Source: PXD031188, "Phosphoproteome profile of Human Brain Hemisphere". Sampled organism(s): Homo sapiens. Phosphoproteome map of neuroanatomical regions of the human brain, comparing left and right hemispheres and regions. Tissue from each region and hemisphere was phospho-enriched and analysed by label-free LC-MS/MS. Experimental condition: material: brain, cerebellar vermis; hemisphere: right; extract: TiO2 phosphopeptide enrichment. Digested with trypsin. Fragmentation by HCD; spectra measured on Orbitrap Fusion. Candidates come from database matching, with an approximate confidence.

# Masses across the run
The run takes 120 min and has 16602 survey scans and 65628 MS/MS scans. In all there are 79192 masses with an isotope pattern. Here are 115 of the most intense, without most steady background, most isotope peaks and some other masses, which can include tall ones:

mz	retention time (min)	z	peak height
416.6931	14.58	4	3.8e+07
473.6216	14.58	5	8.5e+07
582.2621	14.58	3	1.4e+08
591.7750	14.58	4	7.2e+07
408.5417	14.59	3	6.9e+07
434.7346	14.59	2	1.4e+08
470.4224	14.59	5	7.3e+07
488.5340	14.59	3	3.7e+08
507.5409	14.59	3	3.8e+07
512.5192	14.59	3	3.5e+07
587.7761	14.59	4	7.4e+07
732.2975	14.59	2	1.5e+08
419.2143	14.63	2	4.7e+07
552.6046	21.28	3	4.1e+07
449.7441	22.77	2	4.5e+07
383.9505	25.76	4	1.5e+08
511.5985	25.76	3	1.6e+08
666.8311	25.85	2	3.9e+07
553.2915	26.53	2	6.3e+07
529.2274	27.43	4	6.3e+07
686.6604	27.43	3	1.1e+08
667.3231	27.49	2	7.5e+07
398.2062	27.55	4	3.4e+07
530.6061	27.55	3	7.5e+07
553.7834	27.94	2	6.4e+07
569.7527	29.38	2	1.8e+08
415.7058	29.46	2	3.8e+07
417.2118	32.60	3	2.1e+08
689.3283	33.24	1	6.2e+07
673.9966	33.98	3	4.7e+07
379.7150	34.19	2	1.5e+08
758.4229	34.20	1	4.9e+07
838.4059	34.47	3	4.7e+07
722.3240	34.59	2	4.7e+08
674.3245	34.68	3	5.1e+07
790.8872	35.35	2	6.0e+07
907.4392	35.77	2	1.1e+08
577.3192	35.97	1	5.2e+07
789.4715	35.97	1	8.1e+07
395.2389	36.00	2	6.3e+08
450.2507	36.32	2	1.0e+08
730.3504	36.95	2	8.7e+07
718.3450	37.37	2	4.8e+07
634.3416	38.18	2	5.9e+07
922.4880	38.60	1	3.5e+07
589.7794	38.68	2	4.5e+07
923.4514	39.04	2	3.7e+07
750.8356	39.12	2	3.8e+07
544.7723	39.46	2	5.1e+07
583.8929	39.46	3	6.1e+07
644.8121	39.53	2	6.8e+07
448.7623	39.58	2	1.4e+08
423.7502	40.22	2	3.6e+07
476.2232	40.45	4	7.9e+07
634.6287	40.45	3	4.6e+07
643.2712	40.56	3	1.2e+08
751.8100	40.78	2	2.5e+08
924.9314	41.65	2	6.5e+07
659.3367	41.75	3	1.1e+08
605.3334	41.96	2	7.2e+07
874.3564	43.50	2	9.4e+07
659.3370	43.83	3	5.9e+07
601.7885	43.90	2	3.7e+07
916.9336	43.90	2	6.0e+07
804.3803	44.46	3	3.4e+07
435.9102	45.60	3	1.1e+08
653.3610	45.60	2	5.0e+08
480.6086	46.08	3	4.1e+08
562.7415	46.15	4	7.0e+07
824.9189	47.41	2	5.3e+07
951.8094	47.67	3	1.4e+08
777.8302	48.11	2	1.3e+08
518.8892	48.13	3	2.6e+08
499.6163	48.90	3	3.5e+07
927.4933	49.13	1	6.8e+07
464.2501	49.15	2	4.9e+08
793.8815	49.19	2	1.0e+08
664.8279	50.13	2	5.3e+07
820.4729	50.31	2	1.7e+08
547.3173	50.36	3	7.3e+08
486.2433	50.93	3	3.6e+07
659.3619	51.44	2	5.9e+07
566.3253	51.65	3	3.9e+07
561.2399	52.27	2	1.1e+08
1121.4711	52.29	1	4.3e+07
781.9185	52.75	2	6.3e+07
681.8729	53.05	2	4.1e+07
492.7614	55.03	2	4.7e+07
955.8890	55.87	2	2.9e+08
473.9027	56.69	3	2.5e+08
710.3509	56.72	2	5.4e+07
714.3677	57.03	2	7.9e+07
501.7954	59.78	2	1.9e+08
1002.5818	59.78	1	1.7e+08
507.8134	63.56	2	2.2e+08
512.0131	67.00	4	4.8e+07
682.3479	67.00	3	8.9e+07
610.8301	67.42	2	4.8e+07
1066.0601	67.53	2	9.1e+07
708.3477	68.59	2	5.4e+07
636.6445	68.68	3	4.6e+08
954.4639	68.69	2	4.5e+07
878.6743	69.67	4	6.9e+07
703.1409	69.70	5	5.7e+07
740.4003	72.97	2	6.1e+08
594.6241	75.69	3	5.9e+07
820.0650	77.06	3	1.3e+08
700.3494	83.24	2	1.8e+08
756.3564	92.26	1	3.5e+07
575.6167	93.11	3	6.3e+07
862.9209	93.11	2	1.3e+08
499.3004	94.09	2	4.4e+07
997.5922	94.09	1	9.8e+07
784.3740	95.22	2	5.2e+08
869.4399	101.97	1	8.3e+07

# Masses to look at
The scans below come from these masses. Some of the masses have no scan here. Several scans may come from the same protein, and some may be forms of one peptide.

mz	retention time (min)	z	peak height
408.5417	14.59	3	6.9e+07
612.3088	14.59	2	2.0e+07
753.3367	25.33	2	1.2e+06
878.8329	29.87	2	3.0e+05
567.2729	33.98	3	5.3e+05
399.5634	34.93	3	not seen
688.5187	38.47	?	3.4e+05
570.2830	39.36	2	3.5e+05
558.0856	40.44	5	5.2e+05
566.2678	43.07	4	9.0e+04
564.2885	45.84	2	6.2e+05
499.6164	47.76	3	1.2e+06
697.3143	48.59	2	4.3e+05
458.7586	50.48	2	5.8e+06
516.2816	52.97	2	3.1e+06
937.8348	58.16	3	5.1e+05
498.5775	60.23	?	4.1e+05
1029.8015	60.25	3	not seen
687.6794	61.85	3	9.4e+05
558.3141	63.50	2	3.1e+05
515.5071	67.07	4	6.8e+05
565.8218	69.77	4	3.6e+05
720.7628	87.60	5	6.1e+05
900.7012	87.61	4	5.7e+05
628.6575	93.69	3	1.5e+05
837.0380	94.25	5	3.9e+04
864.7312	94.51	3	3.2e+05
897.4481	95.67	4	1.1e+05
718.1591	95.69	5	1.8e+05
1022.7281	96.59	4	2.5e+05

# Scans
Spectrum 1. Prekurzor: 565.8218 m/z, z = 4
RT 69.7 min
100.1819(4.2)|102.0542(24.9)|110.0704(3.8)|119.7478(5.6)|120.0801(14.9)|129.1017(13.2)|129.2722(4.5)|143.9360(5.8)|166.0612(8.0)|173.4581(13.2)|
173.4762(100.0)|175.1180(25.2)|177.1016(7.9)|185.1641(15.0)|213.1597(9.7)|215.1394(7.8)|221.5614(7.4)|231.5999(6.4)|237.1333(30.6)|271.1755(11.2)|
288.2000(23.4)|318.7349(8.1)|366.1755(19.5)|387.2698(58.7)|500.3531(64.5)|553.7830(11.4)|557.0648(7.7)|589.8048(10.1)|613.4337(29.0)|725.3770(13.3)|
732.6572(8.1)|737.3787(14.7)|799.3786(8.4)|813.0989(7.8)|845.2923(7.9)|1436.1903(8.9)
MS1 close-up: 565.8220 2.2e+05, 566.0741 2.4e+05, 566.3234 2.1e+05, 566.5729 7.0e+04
Explained peaks: {"500.3531": "y4", "387.2698": "y3", "237.1333": "b2", "613.4337": "y5", "175.1180": "y1", "102.0542": "immonium E", "288.2000": "y2", "366.1755": "b3", "185.1641": "internal VL-CO", "553.7830": "b9++", "271.1755": "y2-NH3", "213.1597": "internal VL", "110.0704": "immonium H"}
Match: VHELEQQNKVLEAELLVLR (confidence 90%)
Protein: Neurofilament light polypeptide (NEFL, P07196)

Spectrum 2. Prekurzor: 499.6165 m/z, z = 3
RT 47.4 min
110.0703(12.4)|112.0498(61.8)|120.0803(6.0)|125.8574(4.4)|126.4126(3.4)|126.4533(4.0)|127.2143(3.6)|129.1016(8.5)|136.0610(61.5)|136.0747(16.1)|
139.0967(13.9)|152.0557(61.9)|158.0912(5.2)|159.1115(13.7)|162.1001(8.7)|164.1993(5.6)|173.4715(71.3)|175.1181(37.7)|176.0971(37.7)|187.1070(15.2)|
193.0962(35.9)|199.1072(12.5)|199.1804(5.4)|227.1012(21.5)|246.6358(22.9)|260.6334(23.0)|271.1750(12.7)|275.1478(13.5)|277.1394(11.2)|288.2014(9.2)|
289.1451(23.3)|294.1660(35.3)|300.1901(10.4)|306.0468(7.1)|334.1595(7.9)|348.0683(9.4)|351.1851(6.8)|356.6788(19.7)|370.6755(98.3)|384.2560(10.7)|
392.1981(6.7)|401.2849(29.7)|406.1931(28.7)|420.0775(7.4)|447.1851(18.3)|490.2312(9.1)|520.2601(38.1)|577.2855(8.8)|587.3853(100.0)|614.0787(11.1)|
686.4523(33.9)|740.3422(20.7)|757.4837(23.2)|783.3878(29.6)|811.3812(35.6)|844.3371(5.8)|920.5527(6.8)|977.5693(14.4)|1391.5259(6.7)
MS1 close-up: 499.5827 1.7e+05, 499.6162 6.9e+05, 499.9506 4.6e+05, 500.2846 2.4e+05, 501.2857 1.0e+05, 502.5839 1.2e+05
Explained peaks: {"520.2601": "b4", "175.1181": "y1", "294.1660": "b2", "260.6334": "b4++", "136.0747": "immonium Y", "187.1070": "b3-H2O++", "977.5693": "y8", "271.1750": "y2-NH3", "110.0703": "immonium H", "277.1394": "b2-NH3", "288.2014": "y2", "158.0912": "y1-NH3"}
Match: HRPELIDYGKLR (confidence 55%)
Protein: Alpha-actinin-1 (ACTN1, P12814), if the peptide is right

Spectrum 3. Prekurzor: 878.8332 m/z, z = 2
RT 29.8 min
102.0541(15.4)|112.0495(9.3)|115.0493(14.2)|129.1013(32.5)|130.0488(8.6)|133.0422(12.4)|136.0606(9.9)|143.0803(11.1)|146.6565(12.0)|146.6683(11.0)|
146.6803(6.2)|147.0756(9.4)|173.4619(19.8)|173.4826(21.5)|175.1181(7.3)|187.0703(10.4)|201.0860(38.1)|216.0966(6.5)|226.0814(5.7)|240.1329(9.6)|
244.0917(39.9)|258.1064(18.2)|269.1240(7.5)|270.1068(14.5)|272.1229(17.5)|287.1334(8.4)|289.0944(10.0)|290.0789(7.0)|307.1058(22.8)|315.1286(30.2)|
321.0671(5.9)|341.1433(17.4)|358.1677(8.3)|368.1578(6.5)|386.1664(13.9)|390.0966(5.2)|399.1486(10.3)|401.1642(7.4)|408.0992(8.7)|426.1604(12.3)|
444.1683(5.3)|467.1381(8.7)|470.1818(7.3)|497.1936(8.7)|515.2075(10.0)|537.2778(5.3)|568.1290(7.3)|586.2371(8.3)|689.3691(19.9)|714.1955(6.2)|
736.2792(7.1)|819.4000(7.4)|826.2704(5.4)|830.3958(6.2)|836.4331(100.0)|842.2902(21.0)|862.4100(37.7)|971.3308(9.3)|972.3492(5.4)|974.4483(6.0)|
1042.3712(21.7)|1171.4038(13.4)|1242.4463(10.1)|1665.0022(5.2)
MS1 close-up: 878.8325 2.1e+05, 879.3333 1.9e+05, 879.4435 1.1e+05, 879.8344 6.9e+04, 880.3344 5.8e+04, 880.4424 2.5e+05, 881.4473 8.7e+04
Explained peaks: {"244.0917": "b3", "315.1286": "b4", "307.1058": "y2", "1042.3712": "y8", "842.2902": "y6", "258.1064": "internal GEA", "272.1229": "internal EAA", "102.0541": "immonium E", "115.0493": "b2", "386.1664": "b5", "1171.4038": "y9", "133.0422": "immonium C(cam)", "1242.4463": "y10", "289.0944": "y2-H2O", "515.2075": "b6", "147.0756": "y1", "971.3308": "y7", "467.1381": "y3", "497.1936": "b6-H2O", "408.0992": "internal C[+57.0215]SC[+57.0215]", "130.0488": "y1-NH3", "287.1334": "a4", "358.1677": "a5", "586.2371": "b7", "401.1642": "internal EAAE", "568.1290": "internal C[+57.0215]SC[+57.0215]C[+57.0215]", "290.0789": "y2-NH3", "216.0966": "a3", "368.1578": "b5-H2O", "714.1955": "y5", "226.0814": "b3-H2O"}
Match: GGEAAEAEAEKC[+57.0215]SC[+57.0215]C[+57.0215]Q (confidence 99%)
Protein: Metallothionein-3 (MT3, P25713)

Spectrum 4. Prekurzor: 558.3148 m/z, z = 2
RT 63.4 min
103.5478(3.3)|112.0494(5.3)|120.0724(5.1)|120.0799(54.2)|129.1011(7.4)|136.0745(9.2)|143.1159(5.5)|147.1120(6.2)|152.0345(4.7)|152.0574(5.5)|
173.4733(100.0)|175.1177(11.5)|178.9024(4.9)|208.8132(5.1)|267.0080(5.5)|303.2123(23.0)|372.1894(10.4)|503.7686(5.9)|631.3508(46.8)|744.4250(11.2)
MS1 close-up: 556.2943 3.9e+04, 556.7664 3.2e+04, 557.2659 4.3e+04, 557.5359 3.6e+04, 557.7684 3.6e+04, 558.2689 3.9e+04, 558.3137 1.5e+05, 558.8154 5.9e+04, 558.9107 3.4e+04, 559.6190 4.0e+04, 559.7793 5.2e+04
Explained peaks: {"120.0799": "immonium F", "631.3508": "y6", "303.2123": "y2", "175.1177": "y1", "744.4250": "y7", "372.1894": "b3"}
Match: [-17.0265]-QIFLGGVDKR (confidence 70%)
Protein: ADP/ATP translocase 2 (SLC25A5, P05141), if the peptide is right

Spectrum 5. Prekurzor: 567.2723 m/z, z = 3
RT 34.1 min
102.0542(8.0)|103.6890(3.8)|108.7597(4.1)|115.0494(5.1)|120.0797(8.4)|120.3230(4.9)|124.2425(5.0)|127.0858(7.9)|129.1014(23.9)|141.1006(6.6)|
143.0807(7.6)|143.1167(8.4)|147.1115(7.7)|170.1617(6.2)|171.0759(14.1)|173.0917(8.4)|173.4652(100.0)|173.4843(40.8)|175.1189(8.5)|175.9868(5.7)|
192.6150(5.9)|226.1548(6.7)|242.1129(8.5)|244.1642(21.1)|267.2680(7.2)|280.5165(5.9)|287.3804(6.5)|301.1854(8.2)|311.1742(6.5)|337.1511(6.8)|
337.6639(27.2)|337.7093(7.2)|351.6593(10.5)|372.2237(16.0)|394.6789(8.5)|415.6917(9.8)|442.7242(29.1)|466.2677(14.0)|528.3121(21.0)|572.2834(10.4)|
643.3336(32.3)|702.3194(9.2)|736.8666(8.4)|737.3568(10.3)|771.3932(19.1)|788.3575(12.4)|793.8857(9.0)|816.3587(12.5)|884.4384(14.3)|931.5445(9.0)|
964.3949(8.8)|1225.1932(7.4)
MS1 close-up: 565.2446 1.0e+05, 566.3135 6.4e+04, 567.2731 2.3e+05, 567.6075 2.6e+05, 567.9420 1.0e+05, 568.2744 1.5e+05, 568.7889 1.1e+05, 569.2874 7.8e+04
Explained peaks: nothing assigned
Match: not identified

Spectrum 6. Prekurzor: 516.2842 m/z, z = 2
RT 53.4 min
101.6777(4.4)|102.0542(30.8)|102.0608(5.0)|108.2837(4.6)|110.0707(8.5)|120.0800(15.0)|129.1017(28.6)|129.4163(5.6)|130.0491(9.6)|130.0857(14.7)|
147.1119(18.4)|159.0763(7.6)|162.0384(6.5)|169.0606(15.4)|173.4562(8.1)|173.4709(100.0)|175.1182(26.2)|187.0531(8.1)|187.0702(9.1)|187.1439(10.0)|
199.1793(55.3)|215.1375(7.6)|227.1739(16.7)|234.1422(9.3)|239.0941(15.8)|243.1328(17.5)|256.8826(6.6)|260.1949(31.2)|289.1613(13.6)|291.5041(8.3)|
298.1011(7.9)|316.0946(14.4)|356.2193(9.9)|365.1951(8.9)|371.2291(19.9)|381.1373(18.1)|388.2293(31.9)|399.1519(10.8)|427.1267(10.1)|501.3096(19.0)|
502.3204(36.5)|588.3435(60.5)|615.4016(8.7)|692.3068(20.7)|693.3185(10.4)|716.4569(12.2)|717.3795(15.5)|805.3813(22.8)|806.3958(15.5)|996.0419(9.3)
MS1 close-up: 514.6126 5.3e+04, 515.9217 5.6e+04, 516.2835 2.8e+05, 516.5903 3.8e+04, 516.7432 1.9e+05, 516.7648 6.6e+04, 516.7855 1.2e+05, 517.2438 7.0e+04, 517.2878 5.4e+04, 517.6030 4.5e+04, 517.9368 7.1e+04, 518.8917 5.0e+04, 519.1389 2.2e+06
Explained peaks: {"502.3204": "y4", "260.1949": "y2", "102.0542": "a1", "129.1017": "y1-H2O", "371.2291": "y3-H2O", "147.1119": "y1", "169.0606": "b2-H2O", "130.0857": "y1-NH3", "716.4569": "y6", "399.1519": "b4-H2O", "187.0702": "b2", "615.4016": "y5", "298.1011": "b3-H2O", "159.0763": "a2"}
Match: EGETIIELK (confidence 98%)
Protein: Leukocyte surface antigen CD47 (CD47, Q08722)

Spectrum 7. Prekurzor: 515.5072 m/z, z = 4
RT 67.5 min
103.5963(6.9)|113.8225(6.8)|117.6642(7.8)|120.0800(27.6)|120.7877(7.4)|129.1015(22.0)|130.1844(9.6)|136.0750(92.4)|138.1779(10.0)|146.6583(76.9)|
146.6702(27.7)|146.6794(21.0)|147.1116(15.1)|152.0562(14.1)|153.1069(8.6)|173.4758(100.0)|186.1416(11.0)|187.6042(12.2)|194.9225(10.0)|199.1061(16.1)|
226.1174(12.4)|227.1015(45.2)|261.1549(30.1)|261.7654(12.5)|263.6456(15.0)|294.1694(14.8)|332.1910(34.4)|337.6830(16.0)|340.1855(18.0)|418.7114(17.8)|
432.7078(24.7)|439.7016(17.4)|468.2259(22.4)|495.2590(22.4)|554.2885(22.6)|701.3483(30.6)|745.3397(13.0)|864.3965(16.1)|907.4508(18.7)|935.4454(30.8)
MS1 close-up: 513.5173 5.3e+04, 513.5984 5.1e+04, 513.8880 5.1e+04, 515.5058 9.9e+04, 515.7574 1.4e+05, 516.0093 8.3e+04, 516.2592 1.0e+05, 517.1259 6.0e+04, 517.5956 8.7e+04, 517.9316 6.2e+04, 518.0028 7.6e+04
Explained peaks: {"136.0750": "immonium Y", "935.4454": "y8", "261.1549": "y2", "120.0800": "immonium F", "432.7078": "b8++", "495.2590": "internal YAFL", "468.2259": "y8++", "129.1015": "y1-H2O", "864.3965": "b8", "147.1116": "y1"}
Match: KGVDETYAFLTM[+15.9949]TPDINK (confidence 60%)
Protein: Leucine-rich repeat transmembrane protein CCDC168 (CCDC168, Q8NDH2), if the peptide is right

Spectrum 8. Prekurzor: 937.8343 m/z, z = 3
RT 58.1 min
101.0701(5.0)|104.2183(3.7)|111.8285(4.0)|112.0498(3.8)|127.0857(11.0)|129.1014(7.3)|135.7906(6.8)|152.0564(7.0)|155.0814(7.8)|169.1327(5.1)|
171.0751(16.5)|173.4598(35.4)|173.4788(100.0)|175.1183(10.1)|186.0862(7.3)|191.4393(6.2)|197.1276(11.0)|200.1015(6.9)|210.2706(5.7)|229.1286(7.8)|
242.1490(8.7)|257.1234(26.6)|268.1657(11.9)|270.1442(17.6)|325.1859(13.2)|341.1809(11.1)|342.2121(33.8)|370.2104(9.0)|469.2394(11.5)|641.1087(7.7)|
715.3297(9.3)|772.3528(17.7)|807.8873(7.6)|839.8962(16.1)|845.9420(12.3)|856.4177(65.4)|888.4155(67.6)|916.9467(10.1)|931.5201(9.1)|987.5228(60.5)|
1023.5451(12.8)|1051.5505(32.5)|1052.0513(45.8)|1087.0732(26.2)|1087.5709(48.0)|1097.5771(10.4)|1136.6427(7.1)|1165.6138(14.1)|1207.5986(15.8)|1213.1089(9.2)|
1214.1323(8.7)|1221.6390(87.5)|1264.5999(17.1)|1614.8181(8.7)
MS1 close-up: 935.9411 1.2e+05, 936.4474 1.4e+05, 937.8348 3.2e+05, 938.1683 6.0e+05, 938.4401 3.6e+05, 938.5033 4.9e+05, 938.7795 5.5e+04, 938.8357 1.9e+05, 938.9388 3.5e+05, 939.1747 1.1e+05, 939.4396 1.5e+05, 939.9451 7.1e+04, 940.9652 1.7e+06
Explained peaks: {"1221.6390": "y28++", "987.5228": "y22++", "1087.5709": "y25++ isotope", "1052.0513": "y24++ isotope", "342.2121": "a5", "1051.5505": "y24++", "257.1234": "b4", "1087.0732": "y25++", "270.1442": "internal P[+15.9949]GV", "325.1859": "internal PVGA", "845.9420": "y19++", "469.2394": "internal P[+15.9949]GVAGA", "341.1809": "internal GLP[+15.9949]G", "1097.5771": "y13", "175.1183": "y1", "370.2104": "b5", "242.1490": "internal AGL", "229.1286": "y2-NH3", "200.1015": "b3", "101.0701": "a2"}
Match: GAAGLP[+15.9949]GVAGAP[+15.9949]GLP[+15.9949]GPRGIP[+15.9949]GPVGAAGATGAR (confidence 30%)
Protein: Collagen alpha-2(I) chain (COL1A2, P08123), if the peptide is right

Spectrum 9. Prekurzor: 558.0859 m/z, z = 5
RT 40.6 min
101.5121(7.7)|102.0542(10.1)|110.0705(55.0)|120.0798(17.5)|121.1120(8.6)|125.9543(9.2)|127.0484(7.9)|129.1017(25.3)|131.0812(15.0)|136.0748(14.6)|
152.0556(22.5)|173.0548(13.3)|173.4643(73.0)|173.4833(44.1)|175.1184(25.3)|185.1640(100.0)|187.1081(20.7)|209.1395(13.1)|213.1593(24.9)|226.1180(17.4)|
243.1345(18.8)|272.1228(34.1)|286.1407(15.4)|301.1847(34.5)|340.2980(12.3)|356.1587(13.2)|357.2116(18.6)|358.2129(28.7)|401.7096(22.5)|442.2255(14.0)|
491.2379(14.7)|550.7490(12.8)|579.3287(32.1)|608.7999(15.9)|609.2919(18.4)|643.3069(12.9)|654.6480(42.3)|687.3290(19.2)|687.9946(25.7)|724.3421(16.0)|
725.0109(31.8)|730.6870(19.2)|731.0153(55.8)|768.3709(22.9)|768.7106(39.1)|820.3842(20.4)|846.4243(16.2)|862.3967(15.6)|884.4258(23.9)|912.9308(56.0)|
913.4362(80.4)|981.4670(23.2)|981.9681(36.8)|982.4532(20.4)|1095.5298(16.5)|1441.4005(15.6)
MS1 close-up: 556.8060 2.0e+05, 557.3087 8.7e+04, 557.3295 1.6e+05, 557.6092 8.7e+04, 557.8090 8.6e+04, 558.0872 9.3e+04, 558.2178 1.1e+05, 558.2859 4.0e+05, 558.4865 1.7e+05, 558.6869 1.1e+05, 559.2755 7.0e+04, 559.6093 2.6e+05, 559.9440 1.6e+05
Explained peaks: {"185.1640": "a2", "913.4362": "y15++ isotope", "912.9308": "y15++", "110.0705": "immonium H", "654.6480": "y16+++", "768.7106": "y19+++ isotope", "981.9681": "y16++ isotope", "272.1228": "internal GDV", "579.3287": "y5", "358.2129": "y3-NH3", "175.1184": "y1", "213.1593": "b2", "884.4258": "y14++", "981.4670": "y16++", "768.3709": "y19+++", "820.3842": "y13++", "730.6870": "y18+++", "687.3290": "y11++", "120.0798": "immonium F", "1095.5298": "y18++", "286.1407": "internal LGD", "102.0542": "immonium E"}
Match: VLGDVIEVHGKHEERQDEHGFISR (confidence 90%)
Protein: Alpha-crystallin B chain (CRYAB, P02511)

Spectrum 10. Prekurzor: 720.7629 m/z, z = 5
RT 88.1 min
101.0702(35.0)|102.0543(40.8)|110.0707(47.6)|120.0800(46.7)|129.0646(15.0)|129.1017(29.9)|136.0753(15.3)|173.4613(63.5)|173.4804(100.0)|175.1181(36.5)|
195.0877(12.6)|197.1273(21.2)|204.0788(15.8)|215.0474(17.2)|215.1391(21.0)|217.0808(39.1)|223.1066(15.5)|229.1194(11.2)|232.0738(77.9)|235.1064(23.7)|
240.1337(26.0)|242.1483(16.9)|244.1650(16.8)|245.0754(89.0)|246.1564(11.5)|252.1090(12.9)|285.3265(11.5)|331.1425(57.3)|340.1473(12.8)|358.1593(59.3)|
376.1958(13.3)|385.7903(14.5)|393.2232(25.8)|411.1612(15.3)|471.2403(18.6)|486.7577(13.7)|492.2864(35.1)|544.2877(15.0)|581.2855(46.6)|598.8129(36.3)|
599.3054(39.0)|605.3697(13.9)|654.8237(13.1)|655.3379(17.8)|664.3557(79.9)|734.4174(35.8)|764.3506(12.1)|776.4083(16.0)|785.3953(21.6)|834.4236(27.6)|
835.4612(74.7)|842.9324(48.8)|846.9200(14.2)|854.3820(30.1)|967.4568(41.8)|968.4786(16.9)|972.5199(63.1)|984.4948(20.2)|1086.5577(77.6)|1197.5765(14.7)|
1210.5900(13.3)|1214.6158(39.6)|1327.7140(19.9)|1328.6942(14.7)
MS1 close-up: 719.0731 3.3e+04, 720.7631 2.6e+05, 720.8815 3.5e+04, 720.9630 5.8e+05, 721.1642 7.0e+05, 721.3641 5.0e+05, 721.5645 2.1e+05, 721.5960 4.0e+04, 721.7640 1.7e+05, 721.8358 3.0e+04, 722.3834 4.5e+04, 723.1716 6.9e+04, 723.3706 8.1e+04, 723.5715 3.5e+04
Explained peaks: {"245.0754": "internal DE", "664.3557": "y11++", "232.0738": "b2", "1086.5577": "y9", "835.4612": "y7", "972.5199": "y8", "358.1593": "internal IDE", "331.1425": "b3", "842.9324": "y14++", "110.0707": "immonium H", "120.0800": "immonium F", "581.2855": "b5", "967.4568": "b9", "102.0543": "immonium E", "1214.6158": "y10", "217.0808": "internal TD", "599.3054": "y10-NH3++", "175.1181": "y1", "598.8129": "y10-H2O++", "734.4174": "y6", "492.2864": "y4", "101.0702": "immonium Q", "854.3820": "b8", "834.4236": "y14-NH3++", "393.2232": "y3", "1327.7140": "y11", "471.2403": "internal IDEI", "242.1483": "internal QI", "776.4083": "y13-H2O++", "204.0788": "a2", "411.1612": "internal HGTD", "605.3697": "y5", "486.7577": "y8++", "1210.5900": "b11", "376.1958": "y3-NH3", "252.1090": "internal NH", "340.1473": "internal IDE-H2O", "195.0877": "internal HG", "246.1564": "y2", "229.1194": "internal DL"}
Match: AC[+57.0215]VIHGTDLKDFTSEQIDEILQNHTEIVFAR (confidence 99%)
Protein: Sodium/potassium-transporting ATPase subunit alpha-3 (ATP1A3, P13637)

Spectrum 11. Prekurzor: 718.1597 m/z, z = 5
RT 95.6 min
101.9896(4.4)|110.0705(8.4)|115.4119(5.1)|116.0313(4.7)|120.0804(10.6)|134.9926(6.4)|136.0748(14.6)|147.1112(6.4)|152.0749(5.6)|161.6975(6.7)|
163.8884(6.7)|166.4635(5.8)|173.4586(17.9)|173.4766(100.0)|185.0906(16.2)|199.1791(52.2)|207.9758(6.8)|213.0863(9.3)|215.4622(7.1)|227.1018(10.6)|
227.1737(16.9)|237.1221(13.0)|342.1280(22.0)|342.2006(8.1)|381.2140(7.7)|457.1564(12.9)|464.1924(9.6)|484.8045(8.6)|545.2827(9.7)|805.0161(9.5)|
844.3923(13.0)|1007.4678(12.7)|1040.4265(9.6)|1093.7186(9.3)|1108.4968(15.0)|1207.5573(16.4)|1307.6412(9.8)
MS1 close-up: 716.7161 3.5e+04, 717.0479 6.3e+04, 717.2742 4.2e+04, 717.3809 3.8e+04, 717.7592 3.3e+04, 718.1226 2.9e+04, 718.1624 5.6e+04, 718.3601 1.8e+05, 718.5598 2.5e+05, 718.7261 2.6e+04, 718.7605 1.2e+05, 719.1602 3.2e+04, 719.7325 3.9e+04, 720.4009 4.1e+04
Explained peaks: {"199.1791": "a2", "342.1280": "internal DPE", "227.1737": "b2", "1207.5573": "y9", "1108.4968": "y8", "136.0748": "immonium Y", "844.3923": "y6", "457.1564": "internal DPED", "1007.4678": "y7", "120.0804": "immonium F", "464.1924": "internal YYH", "110.0705": "immonium H", "342.2006": "b3", "381.2140": "y3", "147.1112": "y1"}
Match: LLDPEDISVDHPDEKSIITYVVTYYHYFSK (confidence 90%)
Protein: Spectrin beta chain, non-erythrocytic 1 (SPTBN1, Q01082)

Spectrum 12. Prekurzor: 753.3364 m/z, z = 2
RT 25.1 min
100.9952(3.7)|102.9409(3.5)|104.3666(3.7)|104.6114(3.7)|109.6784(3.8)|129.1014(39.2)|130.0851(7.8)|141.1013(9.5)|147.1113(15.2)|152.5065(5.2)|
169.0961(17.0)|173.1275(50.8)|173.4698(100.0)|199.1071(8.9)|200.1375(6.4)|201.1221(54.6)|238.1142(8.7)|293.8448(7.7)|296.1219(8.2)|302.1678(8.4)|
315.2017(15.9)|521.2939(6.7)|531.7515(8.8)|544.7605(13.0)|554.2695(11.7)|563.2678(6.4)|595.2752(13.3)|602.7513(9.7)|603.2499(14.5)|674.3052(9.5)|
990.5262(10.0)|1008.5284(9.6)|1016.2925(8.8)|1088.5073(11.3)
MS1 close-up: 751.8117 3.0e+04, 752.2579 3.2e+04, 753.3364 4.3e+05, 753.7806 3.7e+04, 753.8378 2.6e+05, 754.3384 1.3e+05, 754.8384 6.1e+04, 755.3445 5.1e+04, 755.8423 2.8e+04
Explained peaks: nothing assigned
Match: not identified

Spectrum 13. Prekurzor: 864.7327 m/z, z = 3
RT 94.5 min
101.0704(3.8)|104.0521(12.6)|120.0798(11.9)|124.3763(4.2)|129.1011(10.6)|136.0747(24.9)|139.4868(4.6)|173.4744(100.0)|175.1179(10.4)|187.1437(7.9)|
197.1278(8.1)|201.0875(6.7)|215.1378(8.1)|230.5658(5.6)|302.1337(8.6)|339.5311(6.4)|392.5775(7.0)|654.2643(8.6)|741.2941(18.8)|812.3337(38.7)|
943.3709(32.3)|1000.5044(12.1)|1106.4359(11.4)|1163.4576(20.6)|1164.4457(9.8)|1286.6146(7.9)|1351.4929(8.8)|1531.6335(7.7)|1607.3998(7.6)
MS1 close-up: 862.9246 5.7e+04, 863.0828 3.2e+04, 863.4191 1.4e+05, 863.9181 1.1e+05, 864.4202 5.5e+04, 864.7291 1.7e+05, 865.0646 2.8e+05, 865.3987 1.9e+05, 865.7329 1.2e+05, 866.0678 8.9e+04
Explained peaks: {"812.3337": "y7", "943.3709": "y8", "136.0747": "immonium Y", "1163.4576": "y10", "741.2941": "y6", "104.0521": "immonium M", "1000.5044": "b8", "120.0798": "immonium F", "1106.4359": "y9", "175.1179": "y1", "654.2643": "y5", "302.1337": "internal TEA", "215.1378": "b2", "197.1278": "b2-H2O", "187.1437": "a2", "201.0875": "internal EA", "101.0704": "immonium Q"}
Match: LTEAFKYFLQGMGYMASSC[+57.0215]MTR (confidence 90%)
Protein: Protein NDRG2 (NDRG2, Q9UN36)

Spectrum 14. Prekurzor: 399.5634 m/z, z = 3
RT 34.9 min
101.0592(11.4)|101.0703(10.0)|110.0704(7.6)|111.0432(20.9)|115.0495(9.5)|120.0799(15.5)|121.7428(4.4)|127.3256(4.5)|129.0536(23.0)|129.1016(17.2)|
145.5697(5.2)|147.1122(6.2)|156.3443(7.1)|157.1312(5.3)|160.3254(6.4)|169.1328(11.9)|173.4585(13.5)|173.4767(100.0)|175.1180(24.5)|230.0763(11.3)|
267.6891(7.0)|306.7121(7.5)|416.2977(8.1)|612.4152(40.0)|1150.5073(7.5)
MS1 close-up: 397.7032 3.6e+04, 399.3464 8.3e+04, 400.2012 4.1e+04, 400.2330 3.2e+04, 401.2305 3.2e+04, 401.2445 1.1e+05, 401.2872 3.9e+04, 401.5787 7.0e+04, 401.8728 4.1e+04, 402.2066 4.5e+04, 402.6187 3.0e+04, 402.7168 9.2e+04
Explained peaks: {"612.4152": "y5", "175.1180": "y1", "101.0703": "immonium Q", "115.0495": "b2", "416.2977": "y3", "306.7121": "y5++"}
Match: GGQDNIPVLKR (confidence 85%)
Protein: Sodium/potassium-transporting ATPase subunit alpha-3 (ATP1A3, P13637)

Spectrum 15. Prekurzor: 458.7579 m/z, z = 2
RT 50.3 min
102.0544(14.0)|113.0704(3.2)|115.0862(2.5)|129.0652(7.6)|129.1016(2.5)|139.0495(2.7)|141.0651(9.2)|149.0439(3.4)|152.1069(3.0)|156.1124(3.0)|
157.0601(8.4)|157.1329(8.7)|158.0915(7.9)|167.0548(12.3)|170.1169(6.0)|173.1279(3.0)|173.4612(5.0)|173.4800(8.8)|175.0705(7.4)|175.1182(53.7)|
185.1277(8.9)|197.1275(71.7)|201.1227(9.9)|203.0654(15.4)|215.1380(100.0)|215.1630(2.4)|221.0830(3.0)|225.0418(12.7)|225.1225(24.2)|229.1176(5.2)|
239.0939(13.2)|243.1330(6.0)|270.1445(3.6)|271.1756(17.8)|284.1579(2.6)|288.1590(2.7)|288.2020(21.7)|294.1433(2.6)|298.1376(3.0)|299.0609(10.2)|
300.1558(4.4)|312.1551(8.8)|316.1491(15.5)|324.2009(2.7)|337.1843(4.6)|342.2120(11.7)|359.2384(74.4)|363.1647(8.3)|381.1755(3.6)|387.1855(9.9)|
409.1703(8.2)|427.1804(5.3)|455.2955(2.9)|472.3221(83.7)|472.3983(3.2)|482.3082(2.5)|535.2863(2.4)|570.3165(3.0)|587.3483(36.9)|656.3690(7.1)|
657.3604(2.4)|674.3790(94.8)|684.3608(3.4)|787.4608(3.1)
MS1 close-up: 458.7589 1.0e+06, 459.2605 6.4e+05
Explained peaks: {"215.1380": "a2", "674.3790": "y6", "472.3221": "y4", "359.2384": "y3", "175.1182": "y1", "587.3483": "y5", "225.1225": "b2-H2O", "288.2020": "y2", "271.1756": "y2-NH3", "316.1491": "internal LSD", "203.0654": "internal SD", "102.0544": "a1", "342.2120": "y3-NH3", "387.1855": "internal SDIA", "201.1227": "internal LS", "185.1277": "internal IA", "312.1551": "b3-H2O", "157.1329": "internal IA-CO", "158.0915": "y1-NH3", "175.0705": "internal SD-CO", "656.3690": "y6-H2O", "243.1330": "b2", "427.1804": "b4-H2O", "229.1176": "internal DI", "300.1558": "internal DIA", "787.4608": "y7", "570.3165": "y5-NH3", "173.1279": "internal LS-CO", "298.1376": "internal LSD-H2O", "455.2955": "y4-NH3"}
Match: ELSDIALR (confidence 99%)
Protein: Fructose-bisphosphate aldolase C (ALDOC, P09972)

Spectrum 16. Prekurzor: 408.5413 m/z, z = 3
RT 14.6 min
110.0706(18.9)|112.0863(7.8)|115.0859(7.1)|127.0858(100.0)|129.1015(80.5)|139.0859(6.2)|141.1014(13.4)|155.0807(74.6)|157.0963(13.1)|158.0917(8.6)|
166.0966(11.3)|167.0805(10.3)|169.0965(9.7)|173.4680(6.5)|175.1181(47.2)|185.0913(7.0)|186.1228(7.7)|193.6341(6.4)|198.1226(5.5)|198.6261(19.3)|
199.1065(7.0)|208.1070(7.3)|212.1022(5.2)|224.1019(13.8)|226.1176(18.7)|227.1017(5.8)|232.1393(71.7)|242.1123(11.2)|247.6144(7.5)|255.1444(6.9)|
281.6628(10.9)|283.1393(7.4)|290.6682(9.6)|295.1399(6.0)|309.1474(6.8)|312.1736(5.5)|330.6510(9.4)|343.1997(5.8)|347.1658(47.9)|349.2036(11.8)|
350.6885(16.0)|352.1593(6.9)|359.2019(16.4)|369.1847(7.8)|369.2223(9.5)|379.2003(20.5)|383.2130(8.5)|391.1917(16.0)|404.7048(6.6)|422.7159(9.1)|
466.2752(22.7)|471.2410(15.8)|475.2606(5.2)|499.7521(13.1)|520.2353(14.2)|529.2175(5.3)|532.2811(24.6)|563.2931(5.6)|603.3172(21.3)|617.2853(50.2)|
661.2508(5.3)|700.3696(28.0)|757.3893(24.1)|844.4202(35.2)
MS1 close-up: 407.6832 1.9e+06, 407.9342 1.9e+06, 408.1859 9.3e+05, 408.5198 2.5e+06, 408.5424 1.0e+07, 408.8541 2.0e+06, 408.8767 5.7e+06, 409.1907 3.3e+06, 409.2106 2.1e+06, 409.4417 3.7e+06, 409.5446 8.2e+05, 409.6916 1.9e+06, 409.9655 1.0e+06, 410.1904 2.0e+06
Explained peaks: {"127.0858": "a2", "155.0807": "b2", "232.1393": "y2", "347.1658": "y3", "175.1181": "y1", "844.4202": "y9", "700.3696": "y7", "532.2811": "y5", "757.3893": "y8", "603.3172": "y6", "379.2003": "y8++", "226.1176": "b3", "350.6885": "y7++", "471.2410": "y10++", "224.1019": "internal GPS-H2O", "141.1014": "internal PA-CO", "157.0963": "internal PS-CO", "499.7521": "y11++", "242.1123": "internal GPS", "167.0805": "internal PS-H2O", "169.0965": "internal PA", "422.7159": "y9++", "158.0917": "y1-NH3", "112.0863": "immonium R-NH3", "186.1228": "internal GK", "283.1393": "b4", "208.1070": "b3-H2O", "185.0913": "internal PS", "255.1444": "a4", "198.1226": "a3", "475.2606": "y4"}
Match: GPAGPSGPAGKDGR (confidence 99%)
Protein: Collagen alpha-2(I) chain (COL1A2, P08123)

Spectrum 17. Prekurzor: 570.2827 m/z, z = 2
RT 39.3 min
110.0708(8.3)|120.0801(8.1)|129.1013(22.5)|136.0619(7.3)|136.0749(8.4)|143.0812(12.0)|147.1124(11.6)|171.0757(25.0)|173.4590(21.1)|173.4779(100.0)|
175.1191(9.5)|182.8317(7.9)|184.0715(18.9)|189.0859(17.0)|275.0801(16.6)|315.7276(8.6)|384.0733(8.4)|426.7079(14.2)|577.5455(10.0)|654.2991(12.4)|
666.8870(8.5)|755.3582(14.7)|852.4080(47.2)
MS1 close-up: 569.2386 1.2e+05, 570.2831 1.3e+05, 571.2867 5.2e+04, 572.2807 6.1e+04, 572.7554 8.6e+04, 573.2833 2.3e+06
Explained peaks: {"852.4080": "y8", "171.0757": "b2-H2O", "129.1013": "y1-H2O", "189.0859": "b2", "755.3582": "y7", "426.7079": "y8++", "654.2991": "y6", "147.1124": "y1", "120.0801": "immonium F"}
Match: STVPTDFSSAK (confidence 99%)
Protein: Leukocyte surface antigen CD47 (CD47, Q08722)

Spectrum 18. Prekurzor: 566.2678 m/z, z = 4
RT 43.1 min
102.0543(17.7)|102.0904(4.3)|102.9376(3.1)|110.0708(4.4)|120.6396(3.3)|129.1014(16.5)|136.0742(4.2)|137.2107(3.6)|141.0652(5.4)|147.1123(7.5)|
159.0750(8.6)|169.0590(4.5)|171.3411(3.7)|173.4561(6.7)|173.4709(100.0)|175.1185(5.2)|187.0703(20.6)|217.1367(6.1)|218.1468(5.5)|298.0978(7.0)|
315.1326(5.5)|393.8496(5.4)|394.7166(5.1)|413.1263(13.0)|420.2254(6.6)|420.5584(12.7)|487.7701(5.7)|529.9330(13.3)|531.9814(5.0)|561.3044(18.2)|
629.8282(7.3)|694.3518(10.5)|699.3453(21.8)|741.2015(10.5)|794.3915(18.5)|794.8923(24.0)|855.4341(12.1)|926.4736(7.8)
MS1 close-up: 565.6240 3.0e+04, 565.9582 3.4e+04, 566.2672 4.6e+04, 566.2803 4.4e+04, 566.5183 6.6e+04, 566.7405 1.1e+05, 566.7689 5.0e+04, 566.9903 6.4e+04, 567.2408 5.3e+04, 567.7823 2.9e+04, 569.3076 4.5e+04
Explained peaks: {"794.8923": "y13++ isotope", "187.0703": "b2", "794.3915": "y13++", "561.3044": "y9++", "102.0543": "a1", "529.9330": "y13+++", "413.1263": "b4-H2O", "694.3518": "y11++", "159.0750": "a2", "629.8282": "y10++", "298.0978": "b3-H2O", "420.2254": "y10+++", "487.7701": "y8++", "175.1185": "y1", "169.0590": "b2-H2O", "110.0708": "immonium H"}
Match: EGEDMIAEEHFGSEKIRER (confidence 90%)
Protein: Spectrin beta chain, non-erythrocytic 1 (SPTBN1, Q01082)

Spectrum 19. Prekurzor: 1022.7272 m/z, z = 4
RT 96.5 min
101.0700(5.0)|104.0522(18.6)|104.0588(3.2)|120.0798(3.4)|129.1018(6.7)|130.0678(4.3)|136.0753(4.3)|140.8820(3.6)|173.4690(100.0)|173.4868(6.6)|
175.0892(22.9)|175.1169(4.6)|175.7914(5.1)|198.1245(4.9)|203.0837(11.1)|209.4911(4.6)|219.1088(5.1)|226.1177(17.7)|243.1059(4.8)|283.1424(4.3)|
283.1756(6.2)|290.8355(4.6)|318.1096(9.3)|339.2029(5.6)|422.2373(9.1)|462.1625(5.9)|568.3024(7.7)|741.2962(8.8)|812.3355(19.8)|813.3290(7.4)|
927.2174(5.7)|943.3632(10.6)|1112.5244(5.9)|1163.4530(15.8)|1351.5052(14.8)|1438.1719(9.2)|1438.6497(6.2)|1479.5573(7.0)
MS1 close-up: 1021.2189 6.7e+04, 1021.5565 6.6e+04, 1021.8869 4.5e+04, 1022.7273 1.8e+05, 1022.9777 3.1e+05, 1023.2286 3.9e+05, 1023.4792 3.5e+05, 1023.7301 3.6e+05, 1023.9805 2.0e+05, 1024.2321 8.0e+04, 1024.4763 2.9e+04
Compared with scan 13, this peptide measures about 1495.70 Da heavier. The peaks in common include that scan's y1, y6, y7, y8 and y10.
Explained peaks: {"175.0892": "a2", "812.3355": "y7", "104.0522": "immonium M", "1163.4530": "y10", "1351.5052": "y12", "203.0837": "b2", "943.3632": "y8", "318.1096": "b3", "741.2962": "y6", "568.3024": "internal PQLTQ", "1479.5573": "y13", "283.1756": "internal PGK", "462.1625": "b5", "101.0700": "immonium Q", "243.1059": "internal GGQ", "175.1169": "y1", "136.0753": "immonium Y", "120.0798": "immonium F"}
Match: MADSGGQPQLTQPGKLTEAFKYFLQGMGYMASSC[+57.0215]MTR (confidence 90%)
Protein: Protein NDRG2 (NDRG2, Q9UN36)

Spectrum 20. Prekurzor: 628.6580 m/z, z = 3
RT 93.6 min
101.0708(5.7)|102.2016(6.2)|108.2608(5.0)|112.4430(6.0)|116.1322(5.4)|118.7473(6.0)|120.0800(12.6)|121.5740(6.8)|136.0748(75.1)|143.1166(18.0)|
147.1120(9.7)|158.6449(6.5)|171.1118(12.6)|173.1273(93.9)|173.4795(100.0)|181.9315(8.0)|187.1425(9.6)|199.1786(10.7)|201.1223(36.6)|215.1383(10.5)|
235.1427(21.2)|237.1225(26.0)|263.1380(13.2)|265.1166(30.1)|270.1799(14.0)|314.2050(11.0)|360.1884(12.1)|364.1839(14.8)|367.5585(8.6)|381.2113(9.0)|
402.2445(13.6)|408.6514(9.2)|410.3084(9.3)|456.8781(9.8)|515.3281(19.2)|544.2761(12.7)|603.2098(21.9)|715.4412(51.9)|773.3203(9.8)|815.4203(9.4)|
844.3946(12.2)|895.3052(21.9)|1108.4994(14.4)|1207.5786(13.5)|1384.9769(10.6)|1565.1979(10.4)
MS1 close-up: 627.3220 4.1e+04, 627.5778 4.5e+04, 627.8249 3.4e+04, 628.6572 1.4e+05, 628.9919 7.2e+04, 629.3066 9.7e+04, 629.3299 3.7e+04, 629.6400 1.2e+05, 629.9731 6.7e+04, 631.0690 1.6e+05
Against scan 11, the neutral mass is about 1702.81 Da lighter. Recurring here: scan 11's y1, y3, y6, y8 and y9.
Explained peaks: {"173.1273": "a2", "136.0748": "immonium Y", "201.1223": "b2", "364.1839": "y3-NH3", "1108.4994": "y8", "1207.5786": "y9", "544.2761": "y4", "120.0800": "immonium F", "844.3946": "y6", "314.2050": "b3", "147.1120": "y1", "381.2113": "y3"}
Match: SIITYVVTYYHYFSK (confidence 99%)
Protein: Spectrin beta chain, non-erythrocytic 1 (SPTBN1, Q01082)

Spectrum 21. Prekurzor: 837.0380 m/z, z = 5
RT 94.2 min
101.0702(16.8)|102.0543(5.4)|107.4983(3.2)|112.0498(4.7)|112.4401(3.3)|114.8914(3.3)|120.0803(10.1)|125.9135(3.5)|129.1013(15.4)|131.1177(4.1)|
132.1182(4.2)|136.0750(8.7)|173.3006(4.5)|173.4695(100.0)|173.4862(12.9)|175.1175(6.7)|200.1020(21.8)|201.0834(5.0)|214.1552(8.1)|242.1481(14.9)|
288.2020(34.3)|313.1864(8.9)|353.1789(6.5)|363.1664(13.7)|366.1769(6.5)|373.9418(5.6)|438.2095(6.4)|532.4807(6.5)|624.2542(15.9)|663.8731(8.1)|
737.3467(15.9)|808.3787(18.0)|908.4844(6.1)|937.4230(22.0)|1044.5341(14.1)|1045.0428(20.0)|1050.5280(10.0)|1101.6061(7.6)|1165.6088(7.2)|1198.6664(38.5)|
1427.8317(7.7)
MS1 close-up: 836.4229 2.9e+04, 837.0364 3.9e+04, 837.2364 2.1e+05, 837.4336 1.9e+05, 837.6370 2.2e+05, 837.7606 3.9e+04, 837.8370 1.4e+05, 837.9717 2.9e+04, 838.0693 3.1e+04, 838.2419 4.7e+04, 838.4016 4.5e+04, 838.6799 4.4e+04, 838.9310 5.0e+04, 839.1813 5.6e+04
Explained peaks: {"1198.6664": "y11", "288.2020": "y2", "937.4230": "b8", "1045.0428": "y19++ isotope", "808.3787": "b7", "101.0702": "immonium Q", "624.2542": "b5", "737.3467": "b6", "1044.5341": "y19++", "363.1664": "internal QYA", "1050.5280": "b9", "313.1864": "internal LQA", "136.0750": "immonium Y", "1427.8317": "y13", "1101.6061": "y10", "175.1175": "y1", "366.1769": "b3", "102.0543": "immonium E"}
Match: VHEEEIAELQAQIQYAQISVEMDVTKPDLSAALKDIR (confidence 90%)
Protein: Neurofilament light polypeptide (NEFL, P07196)

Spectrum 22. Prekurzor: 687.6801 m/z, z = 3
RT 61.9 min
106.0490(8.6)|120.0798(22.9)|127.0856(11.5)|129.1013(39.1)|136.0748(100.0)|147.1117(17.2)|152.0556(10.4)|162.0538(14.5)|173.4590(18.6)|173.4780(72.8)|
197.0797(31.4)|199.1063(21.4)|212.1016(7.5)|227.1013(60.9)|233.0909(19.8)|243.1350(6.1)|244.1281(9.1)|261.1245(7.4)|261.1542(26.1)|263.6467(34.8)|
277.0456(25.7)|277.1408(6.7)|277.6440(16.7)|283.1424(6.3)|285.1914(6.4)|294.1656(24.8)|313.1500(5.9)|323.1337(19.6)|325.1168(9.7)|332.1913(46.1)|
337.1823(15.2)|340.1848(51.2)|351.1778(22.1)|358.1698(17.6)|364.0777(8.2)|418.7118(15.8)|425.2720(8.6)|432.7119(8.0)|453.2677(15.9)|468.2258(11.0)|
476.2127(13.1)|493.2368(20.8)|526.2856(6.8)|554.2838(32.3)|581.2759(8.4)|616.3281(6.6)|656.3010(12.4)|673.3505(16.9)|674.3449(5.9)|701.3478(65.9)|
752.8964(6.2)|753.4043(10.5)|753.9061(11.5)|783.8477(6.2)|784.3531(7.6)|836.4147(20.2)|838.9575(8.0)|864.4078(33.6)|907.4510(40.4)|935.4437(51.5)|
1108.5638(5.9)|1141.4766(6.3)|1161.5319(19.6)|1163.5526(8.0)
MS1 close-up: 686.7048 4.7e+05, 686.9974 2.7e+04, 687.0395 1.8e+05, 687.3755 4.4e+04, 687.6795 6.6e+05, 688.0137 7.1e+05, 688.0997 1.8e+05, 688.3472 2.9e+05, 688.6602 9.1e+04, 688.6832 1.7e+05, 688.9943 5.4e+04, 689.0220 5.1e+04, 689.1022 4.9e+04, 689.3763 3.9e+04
Explained peaks: {"136.0748": "immonium Y", "935.4437": "y8", "129.1013": "y1-H2O", "864.4078": "b8", "261.1542": "y2", "120.0798": "immonium F", "836.4147": "a8", "147.1117": "y1", "468.2258": "y8++", "244.1281": "y2-NH3", "285.1914": "b3"}
Match: KGVDETYAFLTM[+15.9949]TPDINK as its M+2 isotope (confidence 40%); KGVDETYAFLTMTP[+15.9949]DINK as its M+2 isotope (confidence 5%)
Protein: Leucine-rich repeat transmembrane protein CCDC168 (CCDC168, Q8NDH2), if the peptide is right

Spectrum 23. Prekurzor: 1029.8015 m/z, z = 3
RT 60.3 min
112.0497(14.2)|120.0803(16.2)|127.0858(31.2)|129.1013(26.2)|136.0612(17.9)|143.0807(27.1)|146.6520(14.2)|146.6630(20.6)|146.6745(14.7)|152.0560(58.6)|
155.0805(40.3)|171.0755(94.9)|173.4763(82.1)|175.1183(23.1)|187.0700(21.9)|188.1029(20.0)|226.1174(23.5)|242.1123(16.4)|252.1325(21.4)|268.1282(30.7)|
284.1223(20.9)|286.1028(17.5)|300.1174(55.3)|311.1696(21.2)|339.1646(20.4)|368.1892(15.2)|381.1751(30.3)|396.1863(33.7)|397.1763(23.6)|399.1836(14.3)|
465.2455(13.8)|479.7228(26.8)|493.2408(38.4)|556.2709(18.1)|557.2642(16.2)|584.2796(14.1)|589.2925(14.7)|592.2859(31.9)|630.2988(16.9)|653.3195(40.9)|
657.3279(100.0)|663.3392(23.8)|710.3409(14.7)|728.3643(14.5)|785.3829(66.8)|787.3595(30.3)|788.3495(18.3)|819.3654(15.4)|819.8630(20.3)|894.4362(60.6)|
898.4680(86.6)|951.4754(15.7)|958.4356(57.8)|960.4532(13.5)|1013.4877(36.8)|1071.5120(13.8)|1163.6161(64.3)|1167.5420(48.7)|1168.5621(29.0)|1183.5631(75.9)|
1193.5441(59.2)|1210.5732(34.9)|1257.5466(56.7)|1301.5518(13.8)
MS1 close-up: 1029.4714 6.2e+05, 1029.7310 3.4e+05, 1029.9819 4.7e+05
Explained peaks: nothing assigned
Match: not identified

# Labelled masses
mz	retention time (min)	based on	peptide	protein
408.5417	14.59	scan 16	GPAGPSGPAGKDGR	COL1A2
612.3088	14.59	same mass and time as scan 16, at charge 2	GPAGPSGPAGKDGR	COL1A2
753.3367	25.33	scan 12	unknown	-
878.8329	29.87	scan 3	GGEAAEAEAEKC[+57.0215]SC[+57.0215]C[+57.0215]Q	MT3
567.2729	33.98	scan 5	unknown	-
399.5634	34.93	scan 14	GGQDNIPVLKR	ATP1A3
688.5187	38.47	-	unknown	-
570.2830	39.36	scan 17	STVPTDFSSAK	CD47
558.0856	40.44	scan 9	VLGDVIEVHGKHEERQDEHGFISR	CRYAB
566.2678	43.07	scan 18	EGEDMIAEEHFGSEKIRER	SPTBN1
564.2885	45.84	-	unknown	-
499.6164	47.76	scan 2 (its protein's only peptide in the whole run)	HRPELIDYGKLR (uncertain)	ACTN1, if the peptide is right (rests on one peptide)
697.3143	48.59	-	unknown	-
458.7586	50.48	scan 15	ELSDIALR	ALDOC
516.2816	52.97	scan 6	EGETIIELK	CD47
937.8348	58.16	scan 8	GAAGLP[+15.9949]GVAGAP[+15.9949]GLP[+15.9949]GPRGIP[+15.9949]GPVGAAGATGAR (only a guess)	COL1A2, if the peptide is right
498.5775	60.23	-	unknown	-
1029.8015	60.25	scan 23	unknown	-
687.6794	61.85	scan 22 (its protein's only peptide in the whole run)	KGVDETYAFLTM[+15.9949]TPDINK as its M+2 isotope (only a guess)	CCDC168, if the peptide is right (rests on one peptide)
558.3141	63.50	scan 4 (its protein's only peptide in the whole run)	[-17.0265]-QIFLGGVDKR (uncertain)	SLC25A5, if the peptide is right (rests on one peptide)
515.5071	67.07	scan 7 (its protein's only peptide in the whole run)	KGVDETYAFLTM[+15.9949]TPDINK (uncertain)	CCDC168, if the peptide is right (rests on one peptide)
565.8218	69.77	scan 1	VHELEQQNKVLEAELLVLR	NEFL
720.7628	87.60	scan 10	AC[+57.0215]VIHGTDLKDFTSEQIDEILQNHTEIVFAR	ATP1A3
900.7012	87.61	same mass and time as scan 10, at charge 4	AC[+57.0215]VIHGTDLKDFTSEQIDEILQNHTEIVFAR	ATP1A3
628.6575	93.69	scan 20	SIITYVVTYYHYFSK	SPTBN1
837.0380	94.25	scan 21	VHEEEIAELQAQIQYAQISVEMDVTKPDLSAALKDIR	NEFL
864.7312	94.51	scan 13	LTEAFKYFLQGMGYMASSC[+57.0215]MTR	NDRG2
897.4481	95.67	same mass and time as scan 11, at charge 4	LLDPEDISVDHPDEKSIITYVVTYYHYFSK	SPTBN1
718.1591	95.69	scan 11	LLDPEDISVDHPDEKSIITYVVTYYHYFSK	SPTBN1
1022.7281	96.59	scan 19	MADSGGQPQLTQPGKLTEAFKYFLQGMGYMASSC[+57.0215]MTR	NDRG2

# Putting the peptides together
- Scans 1 and 21: 2 peptides of Neurofilament light polypeptide (NEFL, P07196). These scans cover residues 108-126 and 226-262 of its 543 residues.
- Scans 6 and 17: 2 peptides of Leukocyte surface antigen CD47 (CD47, Q08722). These scans cover residues 75-85 and 122-130 of its 323 residues.
- Scans 10 and 14: 2 peptides of Sodium/potassium-transporting ATPase subunit alpha-3 (ATP1A3, P13637). These scans cover residues 425-435 and 652-682 of its 1013 residues.
- Scans 11, 18 and 20: 3 peptides of Spectrin beta chain, non-erythrocytic 1 (SPTBN1, Q01082). These scans cover residues 250-279 and 700-718 of its 2364 residues.
- Scans 13 and 19: 2 peptides of Protein NDRG2 (NDRG2, Q9UN36). These scans cover residues 288-324 of its 371 residues.